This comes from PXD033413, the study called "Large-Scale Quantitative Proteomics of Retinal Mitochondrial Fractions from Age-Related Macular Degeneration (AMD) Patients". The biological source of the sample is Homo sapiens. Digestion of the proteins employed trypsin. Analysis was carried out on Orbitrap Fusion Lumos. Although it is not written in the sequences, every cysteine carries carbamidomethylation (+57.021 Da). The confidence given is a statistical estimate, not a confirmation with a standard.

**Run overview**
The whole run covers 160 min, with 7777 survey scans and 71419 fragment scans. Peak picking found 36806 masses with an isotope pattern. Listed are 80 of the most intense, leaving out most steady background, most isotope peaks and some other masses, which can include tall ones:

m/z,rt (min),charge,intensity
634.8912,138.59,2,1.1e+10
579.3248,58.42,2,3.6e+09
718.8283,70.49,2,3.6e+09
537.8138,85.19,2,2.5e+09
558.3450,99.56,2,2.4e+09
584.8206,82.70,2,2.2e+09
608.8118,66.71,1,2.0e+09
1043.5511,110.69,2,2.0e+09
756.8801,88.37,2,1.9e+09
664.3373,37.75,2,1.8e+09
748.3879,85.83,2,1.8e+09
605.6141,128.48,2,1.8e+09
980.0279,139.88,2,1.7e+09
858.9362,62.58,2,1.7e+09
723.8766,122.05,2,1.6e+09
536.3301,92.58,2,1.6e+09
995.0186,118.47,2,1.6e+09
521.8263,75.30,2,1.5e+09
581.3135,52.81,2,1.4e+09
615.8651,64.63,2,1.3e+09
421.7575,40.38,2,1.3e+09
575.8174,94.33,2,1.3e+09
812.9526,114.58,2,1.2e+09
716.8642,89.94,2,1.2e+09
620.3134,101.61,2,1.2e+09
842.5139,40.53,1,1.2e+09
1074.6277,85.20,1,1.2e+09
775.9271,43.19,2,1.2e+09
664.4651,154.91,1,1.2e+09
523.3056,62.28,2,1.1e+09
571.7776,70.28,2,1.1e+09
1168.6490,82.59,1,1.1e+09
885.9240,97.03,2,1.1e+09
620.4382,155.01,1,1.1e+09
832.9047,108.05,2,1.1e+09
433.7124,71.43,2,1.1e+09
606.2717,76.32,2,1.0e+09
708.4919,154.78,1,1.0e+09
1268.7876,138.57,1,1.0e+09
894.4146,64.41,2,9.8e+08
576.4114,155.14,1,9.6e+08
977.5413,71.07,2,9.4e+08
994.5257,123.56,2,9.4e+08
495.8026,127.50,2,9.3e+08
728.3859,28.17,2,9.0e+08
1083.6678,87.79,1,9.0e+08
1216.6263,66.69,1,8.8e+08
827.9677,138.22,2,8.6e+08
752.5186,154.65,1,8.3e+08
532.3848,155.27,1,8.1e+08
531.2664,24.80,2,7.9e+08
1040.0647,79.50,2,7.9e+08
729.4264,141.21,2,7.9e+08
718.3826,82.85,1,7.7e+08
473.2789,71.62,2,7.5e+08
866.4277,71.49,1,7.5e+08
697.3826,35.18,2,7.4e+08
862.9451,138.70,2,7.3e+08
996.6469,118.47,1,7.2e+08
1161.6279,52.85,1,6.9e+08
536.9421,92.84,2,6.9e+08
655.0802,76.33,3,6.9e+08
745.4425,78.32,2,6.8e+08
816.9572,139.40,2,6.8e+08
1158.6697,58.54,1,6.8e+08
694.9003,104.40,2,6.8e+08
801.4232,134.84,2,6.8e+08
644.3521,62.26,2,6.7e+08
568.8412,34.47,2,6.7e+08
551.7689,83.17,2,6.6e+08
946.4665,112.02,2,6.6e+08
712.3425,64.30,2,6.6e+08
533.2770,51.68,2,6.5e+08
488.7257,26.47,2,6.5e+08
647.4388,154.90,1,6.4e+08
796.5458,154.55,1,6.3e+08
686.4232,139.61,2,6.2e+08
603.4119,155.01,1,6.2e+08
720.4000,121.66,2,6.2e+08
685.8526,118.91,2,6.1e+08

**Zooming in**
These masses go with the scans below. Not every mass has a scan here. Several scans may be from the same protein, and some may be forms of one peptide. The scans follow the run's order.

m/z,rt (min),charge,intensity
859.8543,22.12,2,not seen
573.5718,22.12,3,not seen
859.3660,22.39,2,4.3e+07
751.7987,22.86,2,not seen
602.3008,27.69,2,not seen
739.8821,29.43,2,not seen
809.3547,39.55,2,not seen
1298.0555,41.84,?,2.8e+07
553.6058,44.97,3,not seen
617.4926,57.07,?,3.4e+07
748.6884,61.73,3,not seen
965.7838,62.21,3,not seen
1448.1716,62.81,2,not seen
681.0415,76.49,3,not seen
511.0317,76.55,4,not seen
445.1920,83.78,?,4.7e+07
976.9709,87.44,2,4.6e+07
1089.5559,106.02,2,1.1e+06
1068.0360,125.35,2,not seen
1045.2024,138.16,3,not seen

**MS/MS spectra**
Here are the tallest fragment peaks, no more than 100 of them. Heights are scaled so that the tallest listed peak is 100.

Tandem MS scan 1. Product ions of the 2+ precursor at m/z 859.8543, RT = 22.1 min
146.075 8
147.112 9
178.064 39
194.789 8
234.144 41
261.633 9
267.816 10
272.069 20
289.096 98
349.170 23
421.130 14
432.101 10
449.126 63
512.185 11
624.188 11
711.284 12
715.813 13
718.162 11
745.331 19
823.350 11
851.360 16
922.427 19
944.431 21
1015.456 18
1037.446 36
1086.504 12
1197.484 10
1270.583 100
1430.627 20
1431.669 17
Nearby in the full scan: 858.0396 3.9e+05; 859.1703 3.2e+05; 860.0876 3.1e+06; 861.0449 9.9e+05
Peak annotations: 147.112 = y1 +K | 234.144 = y2 +S | 349.170 = y3 +N[Deamidated] | 745.331 = y6 +HCV | 944.431 = y8 +AQ | 1015.456 = y9 +A | 1086.504 = y10 +A | 1270.583 = y12 +PS | 1430.627 = y13 +C | 715.813 = y13++ | 289.096 = b2 +CQ | 449.126 = b3 +C | 272.069 = b2-NH3 | 432.101 = b3-NH3 | 421.130 = a3
Proposed peptides: {"CQCPSAAAQHCVN[Deamidated]SK": "secure, 99%"}

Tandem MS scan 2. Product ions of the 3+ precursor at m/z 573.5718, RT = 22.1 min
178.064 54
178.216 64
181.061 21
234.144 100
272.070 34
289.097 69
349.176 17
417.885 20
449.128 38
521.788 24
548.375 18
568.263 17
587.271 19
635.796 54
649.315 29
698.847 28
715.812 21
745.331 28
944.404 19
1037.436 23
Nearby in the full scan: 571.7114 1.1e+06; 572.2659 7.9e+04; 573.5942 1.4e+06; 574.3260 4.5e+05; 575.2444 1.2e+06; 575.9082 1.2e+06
Same neutral mass as scan 1, at another charge and at about the same time. The peaks in common include that scan's b2, b3, y2, y3, y6 and y13++.
Peak annotations: 234.144 = y2 +SK | 349.176 = y3 +N[Deamidated] | 745.331 = y6 +HCV | 587.271 = y11++ | 635.796 = y12++ +P | 715.812 = y13++ +C | 289.097 = b2 +CQ | 449.128 = b3 +C | 272.070 = b2-NH3
Proposed peptides: {"CQCPSAAAQHCVN[Deamidated]SK": "probable, 90%"}

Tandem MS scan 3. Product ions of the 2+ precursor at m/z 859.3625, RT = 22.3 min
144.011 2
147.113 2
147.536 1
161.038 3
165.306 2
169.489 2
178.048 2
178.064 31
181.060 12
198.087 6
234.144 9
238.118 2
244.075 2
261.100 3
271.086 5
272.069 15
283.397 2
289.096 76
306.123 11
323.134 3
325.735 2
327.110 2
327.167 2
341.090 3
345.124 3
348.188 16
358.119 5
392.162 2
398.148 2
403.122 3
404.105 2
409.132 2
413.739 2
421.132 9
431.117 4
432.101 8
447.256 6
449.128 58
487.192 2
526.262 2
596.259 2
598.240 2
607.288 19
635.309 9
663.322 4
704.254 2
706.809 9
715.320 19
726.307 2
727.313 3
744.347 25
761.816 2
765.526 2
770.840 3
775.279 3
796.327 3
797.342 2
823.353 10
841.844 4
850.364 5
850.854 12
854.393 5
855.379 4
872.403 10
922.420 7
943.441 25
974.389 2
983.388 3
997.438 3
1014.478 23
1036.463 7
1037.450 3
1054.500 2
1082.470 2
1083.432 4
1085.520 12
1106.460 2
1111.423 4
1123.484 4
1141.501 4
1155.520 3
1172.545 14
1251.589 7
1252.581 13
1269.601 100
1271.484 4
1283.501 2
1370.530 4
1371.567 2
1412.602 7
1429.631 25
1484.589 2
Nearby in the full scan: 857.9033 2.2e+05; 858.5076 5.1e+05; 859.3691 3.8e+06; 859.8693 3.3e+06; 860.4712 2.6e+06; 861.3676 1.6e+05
Relative to scan 2, this peptide measures about 0.98 Da lighter. Recurring here: that scan's b2, b3 and y2. Moved by the same mass, divided by the ion's charge: scan 2's y3 to 348.188, y6 to 744.347, y12++ to 635.309, y13++ to 715.320.
Peak annotations: 147.113 = y1 +K | 234.144 = y2 +S | 348.188 = y3 +N | 447.256 = y4 +V | 607.288 = y5 +C | 744.347 = y6 +H | 872.403 = y7 +Q | 943.441 = y8 +A | 1014.478 = y9 +A | 1085.520 = y10 +A | 1172.545 = y11 +S | 1269.601 = y12 +P | 635.309 = y12++ | 1429.631 = y13 +C | 715.320 = y13++ | 289.096 = b2 +CQ | 449.128 = b3 +C | 704.254 = b6 +PSA | 775.279 = b7 +A | 974.389 = b9 +AQ | 1271.484 = b11 +HC | 1370.530 = b12 +V | 1484.589 = b13 +N | 727.313 = y6-NH3 | 854.393 = y7-H2O | 855.379 = y7-NH3 | 1155.520 = y11-NH3 | 1251.589 = y12-H2O | 1252.581 = y12-NH3 | 1412.602 = y13-NH3 | 706.809 = y13-NH3++ | 770.840 = y14-NH3++ | 271.086 = b2-H2O | 272.069 = b2-NH3 | 431.117 = b3-H2O | 432.101 = b3-NH3 | 261.100 = a2 | 421.132 = a3 | 850.364 = precursor-H2O++ | 850.854 = precursor-NH3++ | 327.110 = internal CPS-H2O | 327.167 = internal PSAA | 345.124 = internal CPS | 526.262 = internal PSAAAQ
Proposed peptides: {"CQCPSAAAQHCVNSK": "secure, 99%"}

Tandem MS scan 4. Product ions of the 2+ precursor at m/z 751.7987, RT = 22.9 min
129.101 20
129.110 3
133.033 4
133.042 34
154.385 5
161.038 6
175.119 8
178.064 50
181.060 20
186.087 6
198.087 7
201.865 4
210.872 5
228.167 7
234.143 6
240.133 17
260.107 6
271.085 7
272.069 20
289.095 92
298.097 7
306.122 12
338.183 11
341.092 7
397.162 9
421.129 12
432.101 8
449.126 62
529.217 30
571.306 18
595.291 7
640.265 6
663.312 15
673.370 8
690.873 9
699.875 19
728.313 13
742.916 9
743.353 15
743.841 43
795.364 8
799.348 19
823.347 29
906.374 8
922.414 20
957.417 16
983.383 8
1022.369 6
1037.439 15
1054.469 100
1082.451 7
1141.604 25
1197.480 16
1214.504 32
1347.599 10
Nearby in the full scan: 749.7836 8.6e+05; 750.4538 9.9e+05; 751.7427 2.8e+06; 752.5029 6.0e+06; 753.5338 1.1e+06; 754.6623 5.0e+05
Compared with scan 3, this peptide measures about 215.13 Da lighter. Recurring here: scan 3's b2 and b3. Shifted by that mass: that scan's y6 to 529.217 (y4 here), y8 to 728.313 (y6 here), y9 to 799.348 (y7 here), y11 to 957.417 (y9 here), y12 to 1054.469 (y10 here).
Peak annotations: 529.217 = y4 | 728.313 = y6 +AQ | 799.348 = y7 +A | 957.417 = y9 +SA | 1054.469 = y10 +P | 1214.504 = y11 +C | 289.095 = b2 +CQ | 449.126 = b3 +C | 1037.439 = y10-NH3 | 1197.480 = y11-NH3 | 271.085 = b2-H2O | 272.069 = b2-NH3 | 432.101 = b3-NH3 | 133.042 = a1 | 421.129 = a3 | 260.107 = internal CV | 298.097 = internal HC | 397.162 = internal HCV
Proposed peptides: {"CQCPSAAAQHCVN": "secure, 99%"}

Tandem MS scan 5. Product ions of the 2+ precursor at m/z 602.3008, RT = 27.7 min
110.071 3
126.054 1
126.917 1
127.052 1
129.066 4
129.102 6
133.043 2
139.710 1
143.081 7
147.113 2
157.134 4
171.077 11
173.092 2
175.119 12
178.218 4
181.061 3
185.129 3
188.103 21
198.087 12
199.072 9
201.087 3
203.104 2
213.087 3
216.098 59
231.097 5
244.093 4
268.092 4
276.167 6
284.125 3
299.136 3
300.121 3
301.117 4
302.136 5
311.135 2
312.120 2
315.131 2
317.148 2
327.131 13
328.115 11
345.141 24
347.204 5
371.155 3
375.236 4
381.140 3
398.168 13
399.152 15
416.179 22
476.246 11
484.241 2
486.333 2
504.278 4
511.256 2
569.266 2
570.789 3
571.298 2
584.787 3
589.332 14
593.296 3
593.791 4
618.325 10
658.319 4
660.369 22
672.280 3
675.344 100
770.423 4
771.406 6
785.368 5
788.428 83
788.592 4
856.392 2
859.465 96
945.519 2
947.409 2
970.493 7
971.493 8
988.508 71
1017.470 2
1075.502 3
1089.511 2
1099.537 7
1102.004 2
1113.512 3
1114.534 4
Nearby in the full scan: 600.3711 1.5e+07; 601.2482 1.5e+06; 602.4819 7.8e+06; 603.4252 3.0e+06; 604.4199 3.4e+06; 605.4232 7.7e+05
Peak annotations: 175.119 = y1 +R | 276.167 = y2 +T | 375.236 = y3 +V | 504.278 = y4 +E | 618.325 = y5 +N | 675.344 = y6 +G | 788.428 = y7 +I | 859.465 = y8 +A | 988.508 = y9 +E | 216.098 = b2 +NT | 345.141 = b3 +E | 416.179 = b4 +A | 658.319 = y6-NH3 | 770.423 = y7-H2O | 771.406 = y7-NH3 | 970.493 = y9-H2O | 198.087 = b2-H2O | 199.072 = b2-NH3 | 327.131 = b3-H2O | 328.115 = b3-NH3 | 398.168 = b4-H2O | 399.152 = b4-NH3 | 511.256 = b5-H2O | 188.103 = a2 | 317.148 = a3 | 593.296 = precursor-H2O++ | 593.791 = precursor-NH3++ | 157.134 = internal AI-CO | 173.092 = internal EA-CO | 185.129 = internal AI | 201.087 = internal EA | 203.104 = internal TE-CO | 213.087 = internal TE-H2O | 231.097 = internal TE | 244.093 = internal NE | 284.125 = internal TEA-H2O | 301.117 = internal GNE | 302.136 = internal TEA | 971.493 = y9-H2O isotope
Proposed peptides: {"NTEAIGNEVTR": "secure, 99%"}

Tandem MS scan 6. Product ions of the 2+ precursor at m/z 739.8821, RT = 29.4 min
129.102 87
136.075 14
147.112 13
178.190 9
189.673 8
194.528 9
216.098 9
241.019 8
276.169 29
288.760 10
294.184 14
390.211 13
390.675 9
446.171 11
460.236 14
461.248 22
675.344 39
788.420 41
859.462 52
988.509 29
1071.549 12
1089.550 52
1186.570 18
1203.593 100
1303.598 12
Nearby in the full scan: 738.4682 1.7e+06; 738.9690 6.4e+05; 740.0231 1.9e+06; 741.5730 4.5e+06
Relative to scan 5, the neutral mass is about 275.16 Da heavier. The peaks in common include scan 5's y6, y7, y8 and y9.
Peak annotations: 675.344 = y6 | 788.420 = y7 +I | 859.462 = y8 +A | 988.509 = y9 +E | 1089.550 = y10 +T | 276.169 = b2 +FK | 390.211 = b3 +N | 1203.593 = b11 | 1071.549 = y10-H2O | 1186.570 = b11-NH3 | 216.098 = internal NT
Proposed peptides: {"FKNTEAIGNEVTR": "secure, 99%"}

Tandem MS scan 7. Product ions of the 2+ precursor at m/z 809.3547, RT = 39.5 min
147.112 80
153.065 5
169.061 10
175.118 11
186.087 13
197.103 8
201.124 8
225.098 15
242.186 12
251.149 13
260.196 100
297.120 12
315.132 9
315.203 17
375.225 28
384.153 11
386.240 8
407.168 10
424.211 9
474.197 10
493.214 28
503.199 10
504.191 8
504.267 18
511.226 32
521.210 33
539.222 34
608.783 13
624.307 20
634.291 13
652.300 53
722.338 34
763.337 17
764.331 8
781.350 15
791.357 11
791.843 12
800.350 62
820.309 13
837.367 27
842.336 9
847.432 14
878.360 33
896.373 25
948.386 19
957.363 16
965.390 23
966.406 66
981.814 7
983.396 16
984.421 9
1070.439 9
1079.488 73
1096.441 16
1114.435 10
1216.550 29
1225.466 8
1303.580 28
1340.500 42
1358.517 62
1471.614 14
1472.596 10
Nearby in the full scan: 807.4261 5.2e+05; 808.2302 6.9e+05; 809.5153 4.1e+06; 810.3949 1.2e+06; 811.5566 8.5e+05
Peak annotations: 147.112 = y1 +K | 260.196 = y2 +L | 375.225 = y3 +D | 504.267 = y4 +E | 722.338 = y6 +SM | 837.367 = y7 +D | 966.406 = y8 +E | 1079.488 = y9 +L | 1216.550 = y10 +H | 608.783 = y10++ | 1303.580 = y11 +S | 315.132 = b3 +EGQ | 539.222 = b5 +SH | 652.300 = b6 +L | 781.350 = b7 +E | 896.373 = b8 +D | 983.396 = b9 +S | 1114.435 = b10 +M | 1358.517 = b12 +ED | 1471.614 = b13 +L | 242.186 = y2-H2O | 948.386 = y8-H2O | 169.061 = b2-H2O | 297.120 = b3-H2O | 384.153 = b4-H2O | 521.210 = b5-H2O | 634.291 = b6-H2O | 763.337 = b7-H2O | 764.331 = b7-NH3 | 878.360 = b8-H2O | 965.390 = b9-H2O | 1096.441 = b10-H2O | 1225.466 = b11-H2O | 1340.500 = b12-H2O | 511.226 = a5 | 624.307 = a6 | 800.350 = precursor-H2O++ | 186.087 = internal GQ | 197.103 = internal SH-CO | 225.098 = internal SH | 251.149 = internal HL
Proposed peptides: {"EGQSHLEDSMEDLK": "secure, 99%"}

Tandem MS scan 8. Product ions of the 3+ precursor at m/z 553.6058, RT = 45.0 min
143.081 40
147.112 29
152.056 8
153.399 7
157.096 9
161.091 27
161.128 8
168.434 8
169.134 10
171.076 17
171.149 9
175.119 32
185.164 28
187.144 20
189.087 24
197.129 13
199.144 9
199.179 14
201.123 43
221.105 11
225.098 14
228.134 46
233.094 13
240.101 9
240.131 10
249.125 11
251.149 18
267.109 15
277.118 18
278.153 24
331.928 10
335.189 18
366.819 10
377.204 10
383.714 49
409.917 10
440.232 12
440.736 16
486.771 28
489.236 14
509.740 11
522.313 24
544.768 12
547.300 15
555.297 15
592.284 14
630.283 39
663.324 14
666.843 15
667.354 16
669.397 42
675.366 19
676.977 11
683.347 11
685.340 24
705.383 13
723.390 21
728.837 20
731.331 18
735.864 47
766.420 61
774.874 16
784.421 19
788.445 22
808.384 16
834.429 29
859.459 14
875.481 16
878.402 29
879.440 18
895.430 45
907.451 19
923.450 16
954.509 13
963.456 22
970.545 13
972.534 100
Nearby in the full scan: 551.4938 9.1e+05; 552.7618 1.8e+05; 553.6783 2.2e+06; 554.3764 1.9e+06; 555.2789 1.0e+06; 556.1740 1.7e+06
Peak annotations: 147.112 = y1 +K | 377.204 = y3 +SE[Methyl] | 675.366 = y6 +GQL | 788.445 = y7 +L | 875.481 = y8 +S | 972.534 = y9 +P | 486.771 = y9++ | 555.297 = y10++ +H | 685.340 = y12++ +ME | 735.864 = y13++ +T | 189.087 = b2 +ST | 171.076 = b2-H2O | 161.091 = a2
Proposed peptides: {"STTMEHPSLGQLSE[Methyl]K": "probable, 85%", "anything else": "outside chance, 15%"}

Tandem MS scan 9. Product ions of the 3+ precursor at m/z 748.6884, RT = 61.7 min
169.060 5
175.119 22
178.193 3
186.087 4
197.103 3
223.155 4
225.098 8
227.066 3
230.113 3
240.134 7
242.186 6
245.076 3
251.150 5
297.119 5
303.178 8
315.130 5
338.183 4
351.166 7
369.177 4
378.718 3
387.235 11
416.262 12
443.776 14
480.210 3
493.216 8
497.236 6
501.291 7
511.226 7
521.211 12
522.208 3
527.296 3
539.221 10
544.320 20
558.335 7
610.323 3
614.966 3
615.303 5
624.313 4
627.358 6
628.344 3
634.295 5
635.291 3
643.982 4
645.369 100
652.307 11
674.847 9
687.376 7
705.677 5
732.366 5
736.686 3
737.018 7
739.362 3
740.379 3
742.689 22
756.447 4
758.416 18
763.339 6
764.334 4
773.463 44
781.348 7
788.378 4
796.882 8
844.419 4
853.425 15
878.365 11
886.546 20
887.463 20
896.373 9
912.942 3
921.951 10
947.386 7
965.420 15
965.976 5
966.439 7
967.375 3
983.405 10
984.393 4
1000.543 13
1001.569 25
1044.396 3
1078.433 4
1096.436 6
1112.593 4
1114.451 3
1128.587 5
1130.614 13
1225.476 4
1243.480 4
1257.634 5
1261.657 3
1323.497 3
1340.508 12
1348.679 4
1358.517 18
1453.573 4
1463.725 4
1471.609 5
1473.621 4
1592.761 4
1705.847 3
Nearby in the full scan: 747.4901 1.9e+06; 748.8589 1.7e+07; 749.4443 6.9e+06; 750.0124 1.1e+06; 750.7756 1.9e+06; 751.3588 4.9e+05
Against scan 7, the neutral mass is about 626.35 Da heavier. Recurring here: that scan's b5, b6, b7, b8, b9, b10, b12 and b13. Moved by the same mass: that scan's y1 to 773.463 (y6 here), y2 to 886.546 (y7 here), y3 to 1001.569 (y8 here), y4 to 1130.614 (y9 here), y6 to 1348.679 (y11 here).
Peak annotations: 175.119 = y1 +R | 303.178 = y2 +Q | 416.262 = y3 +L | 544.320 = y4 +Q | 645.369 = y5 +T | 773.463 = y6 +K | 387.235 = y6++ | 886.546 = y7 +L | 443.776 = y7++ | 1001.569 = y8 +D | 501.291 = y8++ | 1130.614 = y9 +E | 1261.657 = y10 +M | 1348.679 = y11 +S | 674.847 = y11++ | 1463.725 = y12 +D | 732.366 = y12++ | 1592.761 = y13 +E | 796.882 = y13++ | 1705.847 = y14 +L | 853.425 = y14++ | 921.951 = y15++ +H | 643.982 = y16+++ +S | 705.677 = y18+++ +GQ | 315.130 = b3 +EGQ | 539.221 = b5 +SH | 652.307 = b6 +L | 781.348 = b7 +E | 896.373 = b8 +D | 983.405 = b9 +S | 1114.451 = b10 +M | 1243.480 = b11 +E | 1358.517 = b12 +D | 1471.609 = b13 +L | 527.296 = y4-NH3 | 627.358 = y5-H2O | 628.344 = y5-NH3 | 378.718 = y6-NH3++ | 844.419 = y14-H2O++ | 912.942 = y15-H2O++ | 169.060 = b2-H2O | 297.119 = b3-H2O | 521.211 = b5-H2O | 634.295 = b6-H2O | 763.339 = b7-H2O | 878.365 = b8-H2O | 1096.436 = b10-H2O | 1225.476 = b11-H2O | 1340.508 = b12-H2O | 511.226 = a5 | 624.313 = a6 | 742.689 = precursor-H2O+++ | 186.087 = internal GQ | 197.103 = internal SH-CO | 223.155 = internal HL-CO | 225.098 = internal SH | 227.066 = internal ED-H2O | 230.113 = internal TQ | 242.186 = internal LK | 245.076 = internal ED | 251.150 = internal HL | 338.183 = internal SHL
Proposed peptides: {"EGQSHLEDSMEDLKTQLQR": "secure, 99%"}

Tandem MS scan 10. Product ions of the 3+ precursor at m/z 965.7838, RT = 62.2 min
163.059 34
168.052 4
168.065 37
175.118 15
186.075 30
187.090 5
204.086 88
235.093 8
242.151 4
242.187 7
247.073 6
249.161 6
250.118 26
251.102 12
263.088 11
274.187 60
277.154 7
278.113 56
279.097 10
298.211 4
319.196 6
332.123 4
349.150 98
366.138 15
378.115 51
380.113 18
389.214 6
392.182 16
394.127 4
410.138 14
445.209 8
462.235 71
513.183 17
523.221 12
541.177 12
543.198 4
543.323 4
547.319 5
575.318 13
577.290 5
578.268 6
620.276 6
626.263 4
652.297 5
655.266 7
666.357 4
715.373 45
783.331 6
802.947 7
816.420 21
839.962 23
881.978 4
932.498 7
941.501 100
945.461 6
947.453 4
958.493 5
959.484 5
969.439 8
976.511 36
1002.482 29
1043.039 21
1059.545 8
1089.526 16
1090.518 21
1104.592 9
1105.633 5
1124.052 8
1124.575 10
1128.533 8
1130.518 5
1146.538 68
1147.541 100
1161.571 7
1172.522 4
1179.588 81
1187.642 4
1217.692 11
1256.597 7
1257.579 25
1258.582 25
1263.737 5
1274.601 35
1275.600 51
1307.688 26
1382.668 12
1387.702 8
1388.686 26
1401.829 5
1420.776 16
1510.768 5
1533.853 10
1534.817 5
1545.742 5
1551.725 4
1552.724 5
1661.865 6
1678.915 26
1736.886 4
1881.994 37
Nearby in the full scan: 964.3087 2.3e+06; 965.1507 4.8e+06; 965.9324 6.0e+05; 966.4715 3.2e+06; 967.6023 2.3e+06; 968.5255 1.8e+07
Peak annotations: 319.196 = y3 +TAK | 976.511 = y9 | 1104.592 = y10 +K | 1217.692 = y11 +I | 278.113 = b2 +NY | 349.150 = b3 +A | 462.235 = b4 +I | 575.318 = b5 +I | 958.493 = y9-H2O | 959.484 = y9-NH3 | 332.123 = b3-NH3 | 445.209 = b4-NH3 | 250.118 = a2 | 168.065 = HexNAc-2H2O | 186.075 = HexNAc-H2O | 204.086 = HexNAc | 366.138 = HexHexNAc | 839.962 = Y0++ | 941.501 = Y1++ | 1043.039 = Y2++ | 1124.052 = Y3++ | 1678.915 = Y0 | 1881.994 = Y1 | 298.211 = internal AII
Proposed peptides: {"NYAIIKPIGFN[Glycan:HexNAc2Hex5]ETAK": "probable, 90%"}

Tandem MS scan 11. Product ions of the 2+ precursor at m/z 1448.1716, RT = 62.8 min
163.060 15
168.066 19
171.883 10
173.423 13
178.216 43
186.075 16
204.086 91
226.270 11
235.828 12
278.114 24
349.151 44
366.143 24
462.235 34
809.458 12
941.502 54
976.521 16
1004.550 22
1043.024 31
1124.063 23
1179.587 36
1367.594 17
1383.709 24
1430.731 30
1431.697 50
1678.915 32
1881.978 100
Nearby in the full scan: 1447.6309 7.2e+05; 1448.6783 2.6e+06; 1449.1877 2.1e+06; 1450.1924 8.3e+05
Peak annotations: 976.521 = y9 | 278.114 = b2 +NY | 349.151 = b3 +A | 462.235 = b4 +I | 168.066 = HexNAc-2H2O | 186.075 = HexNAc-H2O | 204.086 = HexNAc | 366.143 = HexHexNAc | 941.502 = Y1++ | 1043.024 = Y2++ | 1124.063 = Y3++ | 1678.915 = Y0 | 1881.978 = Y1
Proposed peptides: {"NYAIIKPIGFN[Glycan:HexNAc2Hex5]ETAK": "probable, 90%"}

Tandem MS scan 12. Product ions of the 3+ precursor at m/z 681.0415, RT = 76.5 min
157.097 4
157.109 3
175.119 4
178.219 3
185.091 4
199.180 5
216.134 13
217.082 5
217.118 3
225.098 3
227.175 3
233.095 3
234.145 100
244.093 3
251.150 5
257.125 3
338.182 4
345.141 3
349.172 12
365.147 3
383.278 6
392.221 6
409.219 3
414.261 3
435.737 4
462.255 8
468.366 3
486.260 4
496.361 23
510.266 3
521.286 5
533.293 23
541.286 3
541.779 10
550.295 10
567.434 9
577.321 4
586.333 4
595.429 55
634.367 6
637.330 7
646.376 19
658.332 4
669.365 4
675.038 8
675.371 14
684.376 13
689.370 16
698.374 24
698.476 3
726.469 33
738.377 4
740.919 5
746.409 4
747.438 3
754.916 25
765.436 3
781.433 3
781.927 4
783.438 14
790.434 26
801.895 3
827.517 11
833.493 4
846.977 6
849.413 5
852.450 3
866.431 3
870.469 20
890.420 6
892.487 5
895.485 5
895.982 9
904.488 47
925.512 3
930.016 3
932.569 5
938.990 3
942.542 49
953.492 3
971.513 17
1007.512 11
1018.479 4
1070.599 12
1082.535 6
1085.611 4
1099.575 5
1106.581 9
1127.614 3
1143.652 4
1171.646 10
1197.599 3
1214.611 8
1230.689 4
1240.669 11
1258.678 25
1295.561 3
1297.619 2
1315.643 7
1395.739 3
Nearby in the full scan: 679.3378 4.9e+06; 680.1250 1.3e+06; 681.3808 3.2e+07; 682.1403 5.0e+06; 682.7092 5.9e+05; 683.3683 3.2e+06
Peak annotations: 234.145 = y2 +SK | 349.172 = y3 +D | 462.255 = y4 +L | 533.293 = y5 +A | 646.376 = y6 +L | 783.438 = y7 +H | 392.221 = y7++ | 870.469 = y8 +S | 435.737 = y8++ | 971.513 = y9 +T | 486.260 = y9++ | 1099.575 = y10 +Q | 550.295 = y10++ | 1214.611 = y11 +D | 1315.643 = y12 +T | 658.332 = y12++ | 383.278 = b3 +RLL | 496.361 = b4 +L | 595.429 = b5 +V | 726.469 = b6 +M | 827.517 = b7 +T | 414.261 = b7++ | 942.542 = b8 +D | 1070.599 = b9 +Q | 1171.646 = b10 +T | 586.333 = b10++ | 1258.678 = b11 +S | 1395.739 = b12 +H | 698.374 = b12++ | 754.916 = b13++ +L | 790.434 = b14++ +A | 846.977 = b15++ +L | 904.488 = b16++ +D | 216.134 = y2-H2O | 217.118 = y2-NH3 | 852.450 = y8-H2O | 541.286 = y10-H2O++ | 541.779 = y10-NH3++ | 925.512 = b8-NH3 | 577.321 = b10-H2O++ | 1240.669 = b11-H2O | 689.370 = b12-H2O++ | 746.409 = b13-NH3++ | 781.433 = b14-H2O++ | 781.927 = b14-NH3++ | 895.485 = b16-H2O++ | 895.982 = b16-NH3++ | 468.366 = a4 | 567.434 = a5 | 698.476 = a6 | 1143.652 = a10 | 1230.689 = a11 | 675.038 = precursor-H2O+++ | 675.371 = precursor-NH3+++ | 199.180 = internal LL-CO | 217.082 = internal TD | 225.098 = internal SH | 227.175 = internal LL | 233.095 = internal MT | 244.093 = internal DQ | 251.150 = internal HL | 338.182 = internal SHL | 345.141 = internal TDQ | 409.219 = internal SHLA
Proposed peptides: {"RLLLVMTDQTSHLALDSK": "secure, 99%"}

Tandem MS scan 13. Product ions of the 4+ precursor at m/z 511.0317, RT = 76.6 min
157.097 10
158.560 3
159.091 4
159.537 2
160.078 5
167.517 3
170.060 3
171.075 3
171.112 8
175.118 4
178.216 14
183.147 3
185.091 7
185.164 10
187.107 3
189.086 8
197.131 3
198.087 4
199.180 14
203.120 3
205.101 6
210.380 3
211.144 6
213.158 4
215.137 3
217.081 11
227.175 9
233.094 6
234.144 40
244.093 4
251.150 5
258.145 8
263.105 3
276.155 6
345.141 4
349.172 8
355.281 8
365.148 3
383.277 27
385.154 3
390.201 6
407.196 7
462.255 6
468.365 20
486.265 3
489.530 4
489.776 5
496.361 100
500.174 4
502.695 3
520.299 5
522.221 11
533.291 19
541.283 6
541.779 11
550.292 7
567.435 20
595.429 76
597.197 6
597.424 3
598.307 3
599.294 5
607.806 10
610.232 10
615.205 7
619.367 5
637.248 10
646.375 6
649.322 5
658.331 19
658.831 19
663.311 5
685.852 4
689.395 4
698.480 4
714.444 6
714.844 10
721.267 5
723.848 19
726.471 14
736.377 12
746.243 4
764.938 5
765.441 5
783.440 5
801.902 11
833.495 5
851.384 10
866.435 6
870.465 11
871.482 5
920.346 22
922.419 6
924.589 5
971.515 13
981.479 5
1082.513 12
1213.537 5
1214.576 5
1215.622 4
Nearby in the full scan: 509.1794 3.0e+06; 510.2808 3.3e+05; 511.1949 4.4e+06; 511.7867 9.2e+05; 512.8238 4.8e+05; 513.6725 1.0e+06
The same neutral mass as scan 12, in a different charge state and at about the same time. The peaks in common include scan 12's y5, y6, y7, y8, y9, y9++, y10++ and y12++.
Peak annotations: 234.144 = y2 +SK | 349.172 = y3 +D | 462.255 = y4 +L | 533.291 = y5 +A | 646.375 = y6 +L | 783.440 = y7 +H | 870.465 = y8 +S | 971.515 = y9 +T | 486.265 = y9++ | 550.292 = y10++ +Q | 607.806 = y11++ +D | 658.331 = y12++ +T | 723.848 = y13++ +M | 383.277 = b3 +RLL | 496.361 = b4 +L | 595.429 = b5 +V | 726.471 = b6 +M | 258.145 = y5-H2O++ | 541.283 = y10-H2O++ | 541.779 = y10-NH3++ | 599.294 = y11-NH3++ | 649.322 = y12-H2O++ | 714.844 = y13-H2O++ | 355.281 = a3 | 468.365 = a4 | 567.435 = a5 | 698.480 = a6 | 171.075 = internal TS-H2O | 185.164 = internal LV-CO | 189.086 = internal TS | 199.180 = internal LL-CO | 205.101 = internal MT-CO | 213.158 = internal LV | 217.081 = internal TD | 227.175 = internal LL | 233.094 = internal MT | 244.093 = internal DQ | 251.150 = internal HL | 345.141 = internal TDQ | 658.831 = y12++ isotope
Proposed peptides: {"RLLLVMTDQTSHLALDSK": "secure, 99%"}

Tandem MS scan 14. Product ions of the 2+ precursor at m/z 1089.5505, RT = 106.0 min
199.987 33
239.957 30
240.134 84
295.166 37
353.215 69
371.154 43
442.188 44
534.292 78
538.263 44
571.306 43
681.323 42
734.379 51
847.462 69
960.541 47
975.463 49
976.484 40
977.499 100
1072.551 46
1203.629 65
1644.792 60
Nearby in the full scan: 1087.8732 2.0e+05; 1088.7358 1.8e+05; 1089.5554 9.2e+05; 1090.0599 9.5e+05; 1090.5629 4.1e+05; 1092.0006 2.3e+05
Peak annotations: 295.166 = y2 +LY | 534.292 = y5 +PAA | 975.463 = y10 | 734.379 = b6 | 847.462 = b7 +I | 960.541 = b8 +L | 1203.629 = b10 +NE | 1644.792 = b15 | 240.134 = internal APA | 371.154 = internal PSAD
Proposed peptides: {"YIKDDVILNEPSADAPAALY": "probable, 90%"}

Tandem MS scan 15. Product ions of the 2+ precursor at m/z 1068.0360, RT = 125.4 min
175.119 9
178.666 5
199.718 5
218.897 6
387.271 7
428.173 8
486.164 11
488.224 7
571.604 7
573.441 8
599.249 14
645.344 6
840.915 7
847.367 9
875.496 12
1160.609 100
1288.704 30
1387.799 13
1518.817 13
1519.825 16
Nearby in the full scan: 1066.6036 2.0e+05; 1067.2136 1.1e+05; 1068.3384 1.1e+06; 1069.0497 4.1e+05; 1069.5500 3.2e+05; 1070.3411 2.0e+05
Peak annotations: 175.119 = y1 +R | 387.271 = y3 +IV | 875.496 = y7 | 1160.609 = y10 +PGM | 1288.704 = y11 +K | 1518.817 = y13 +MV | 847.367 = b8 | 486.164 = b5-H2O | 599.249 = b6-H2O | 1519.825 = y13 isotope
Proposed peptides: {"EGADMLMVKPGMPYLDIVR": "probable, 90%"}

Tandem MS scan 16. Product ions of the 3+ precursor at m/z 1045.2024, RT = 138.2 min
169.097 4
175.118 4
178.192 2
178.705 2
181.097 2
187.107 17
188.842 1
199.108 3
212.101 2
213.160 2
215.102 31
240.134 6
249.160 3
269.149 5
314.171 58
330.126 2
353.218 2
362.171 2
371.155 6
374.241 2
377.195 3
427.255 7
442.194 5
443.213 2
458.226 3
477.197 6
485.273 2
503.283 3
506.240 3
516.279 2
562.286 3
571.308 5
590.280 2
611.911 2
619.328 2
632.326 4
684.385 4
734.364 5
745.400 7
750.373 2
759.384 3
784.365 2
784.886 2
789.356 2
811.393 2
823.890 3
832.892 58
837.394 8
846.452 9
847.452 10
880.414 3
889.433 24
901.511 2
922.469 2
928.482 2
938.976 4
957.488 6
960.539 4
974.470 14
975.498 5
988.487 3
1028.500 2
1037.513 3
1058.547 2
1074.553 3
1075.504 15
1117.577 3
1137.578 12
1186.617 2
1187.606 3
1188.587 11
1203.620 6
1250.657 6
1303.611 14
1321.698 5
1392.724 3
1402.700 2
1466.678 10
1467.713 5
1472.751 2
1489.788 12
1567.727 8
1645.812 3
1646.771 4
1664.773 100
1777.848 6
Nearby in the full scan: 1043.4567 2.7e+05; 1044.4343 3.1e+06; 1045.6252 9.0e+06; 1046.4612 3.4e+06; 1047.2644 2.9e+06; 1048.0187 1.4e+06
Relative to scan 14, this peptide measures about 955.50 Da heavier. The peaks in common include that scan's b6, b7, b8 and b10. Moved by the same mass: that scan's y2 to 1250.657 (y10 here), y5 to 1489.788 (y13 here).
Peak annotations: 374.241 = y3 +NIK | 503.283 = y4 +E | 632.326 = y5 +E | 745.400 = y6 +I | 846.452 = y7 +T | 1137.578 = y9 +YQ | 1250.657 = y10 +L | 1321.698 = y11 +A | 1392.724 = y12 +A | 1489.788 = y13 +P | 734.364 = b6 | 847.452 = b7 +I | 960.539 = b8 +L | 1203.620 = b10 +NE | 485.273 = y4-H2O | 957.488 = y8-NH3 | 1472.751 = y13-NH3 | 249.160 = a2
Proposed peptides: {"YIKDDVILNEPSADAPAALYQTIEENIK": "secure, 99%"}
Looks chimeric with: DVVLPTYDITHSMLEAMR/2 at m/z 1046.02, with 175.118 = y1 | 215.102 = b2 | 314.171 = b3 | 377.195 = y3 | 427.255 = b4 | 506.240 = y4 | 837.394 = y7 | 1075.504 = y9 | 1117.577 = b10 | 1188.587 = y10 | 1303.611 = y11 | 1466.678 = y12 | 1567.727 = y13 | 1664.773 = y14 | 1777.848 = y15

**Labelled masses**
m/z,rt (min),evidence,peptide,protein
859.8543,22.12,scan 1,CQCPSAAAQHCVN[Deamidated]SK,ITGB8
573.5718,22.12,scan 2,CQCPSAAAQHCVN[Deamidated]SK,ITGB8
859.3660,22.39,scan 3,CQCPSAAAQHCVNSK,ITGB8
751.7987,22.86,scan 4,CQCPSAAAQHCVN,ITGB8
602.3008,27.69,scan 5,NTEAIGNEVTR,PI4KA
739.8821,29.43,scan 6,FKNTEAIGNEVTR,PI4KA
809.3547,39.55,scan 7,EGQSHLEDSMEDLK,TMCC2
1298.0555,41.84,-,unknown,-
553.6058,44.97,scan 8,STTMEHPSLGQLSE[Methyl]K,ITGB8
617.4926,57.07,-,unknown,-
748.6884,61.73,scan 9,EGQSHLEDSMEDLKTQLQR,TMCC2
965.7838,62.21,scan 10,NYAIIKPIGFN[Glycan:HexNAc2Hex5]ETAK,ITGB8
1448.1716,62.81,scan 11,NYAIIKPIGFN[Glycan:HexNAc2Hex5]ETAK,ITGB8
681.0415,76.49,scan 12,RLLLVMTDQTSHLALDSK,ITGB8
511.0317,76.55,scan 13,RLLLVMTDQTSHLALDSK,ITGB8
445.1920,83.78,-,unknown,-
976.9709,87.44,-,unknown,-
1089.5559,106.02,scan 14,YIKDDVILNEPSADAPAALY,ITM2B
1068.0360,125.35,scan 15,EGADMLMVKPGMPYLDIVR,ALAD
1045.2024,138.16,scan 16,YIKDDVILNEPSADAPAALYQTIEENIK,ITM2B

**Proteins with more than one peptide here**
- Scans 1, 2, 3, 4, 8, 10, 11, 12 and 13: 5 peptides of Integrin beta-8 (ITGB8, P26012). These scans cover residues 278-295, 317-331, 446-460 and 583-597 of its 769 residues.
- Scans 5 and 6: 2 peptides of Phosphatidylinositol 4-kinase alpha (PI4KA, P42356). These scans cover residues 1562-1574 of its 2102 residues.
- Scans 7 and 9: 2 peptides of Transmembrane and coiled-coil domains protein 2 (TMCC2, O75069). These scans cover residues 528-546 of its 709 residues.
- Scans 14 and 16: 2 peptides of Integral membrane protein 2B (ITM2B, Q9Y287). These scans cover residues 93-120 of its 266 residues.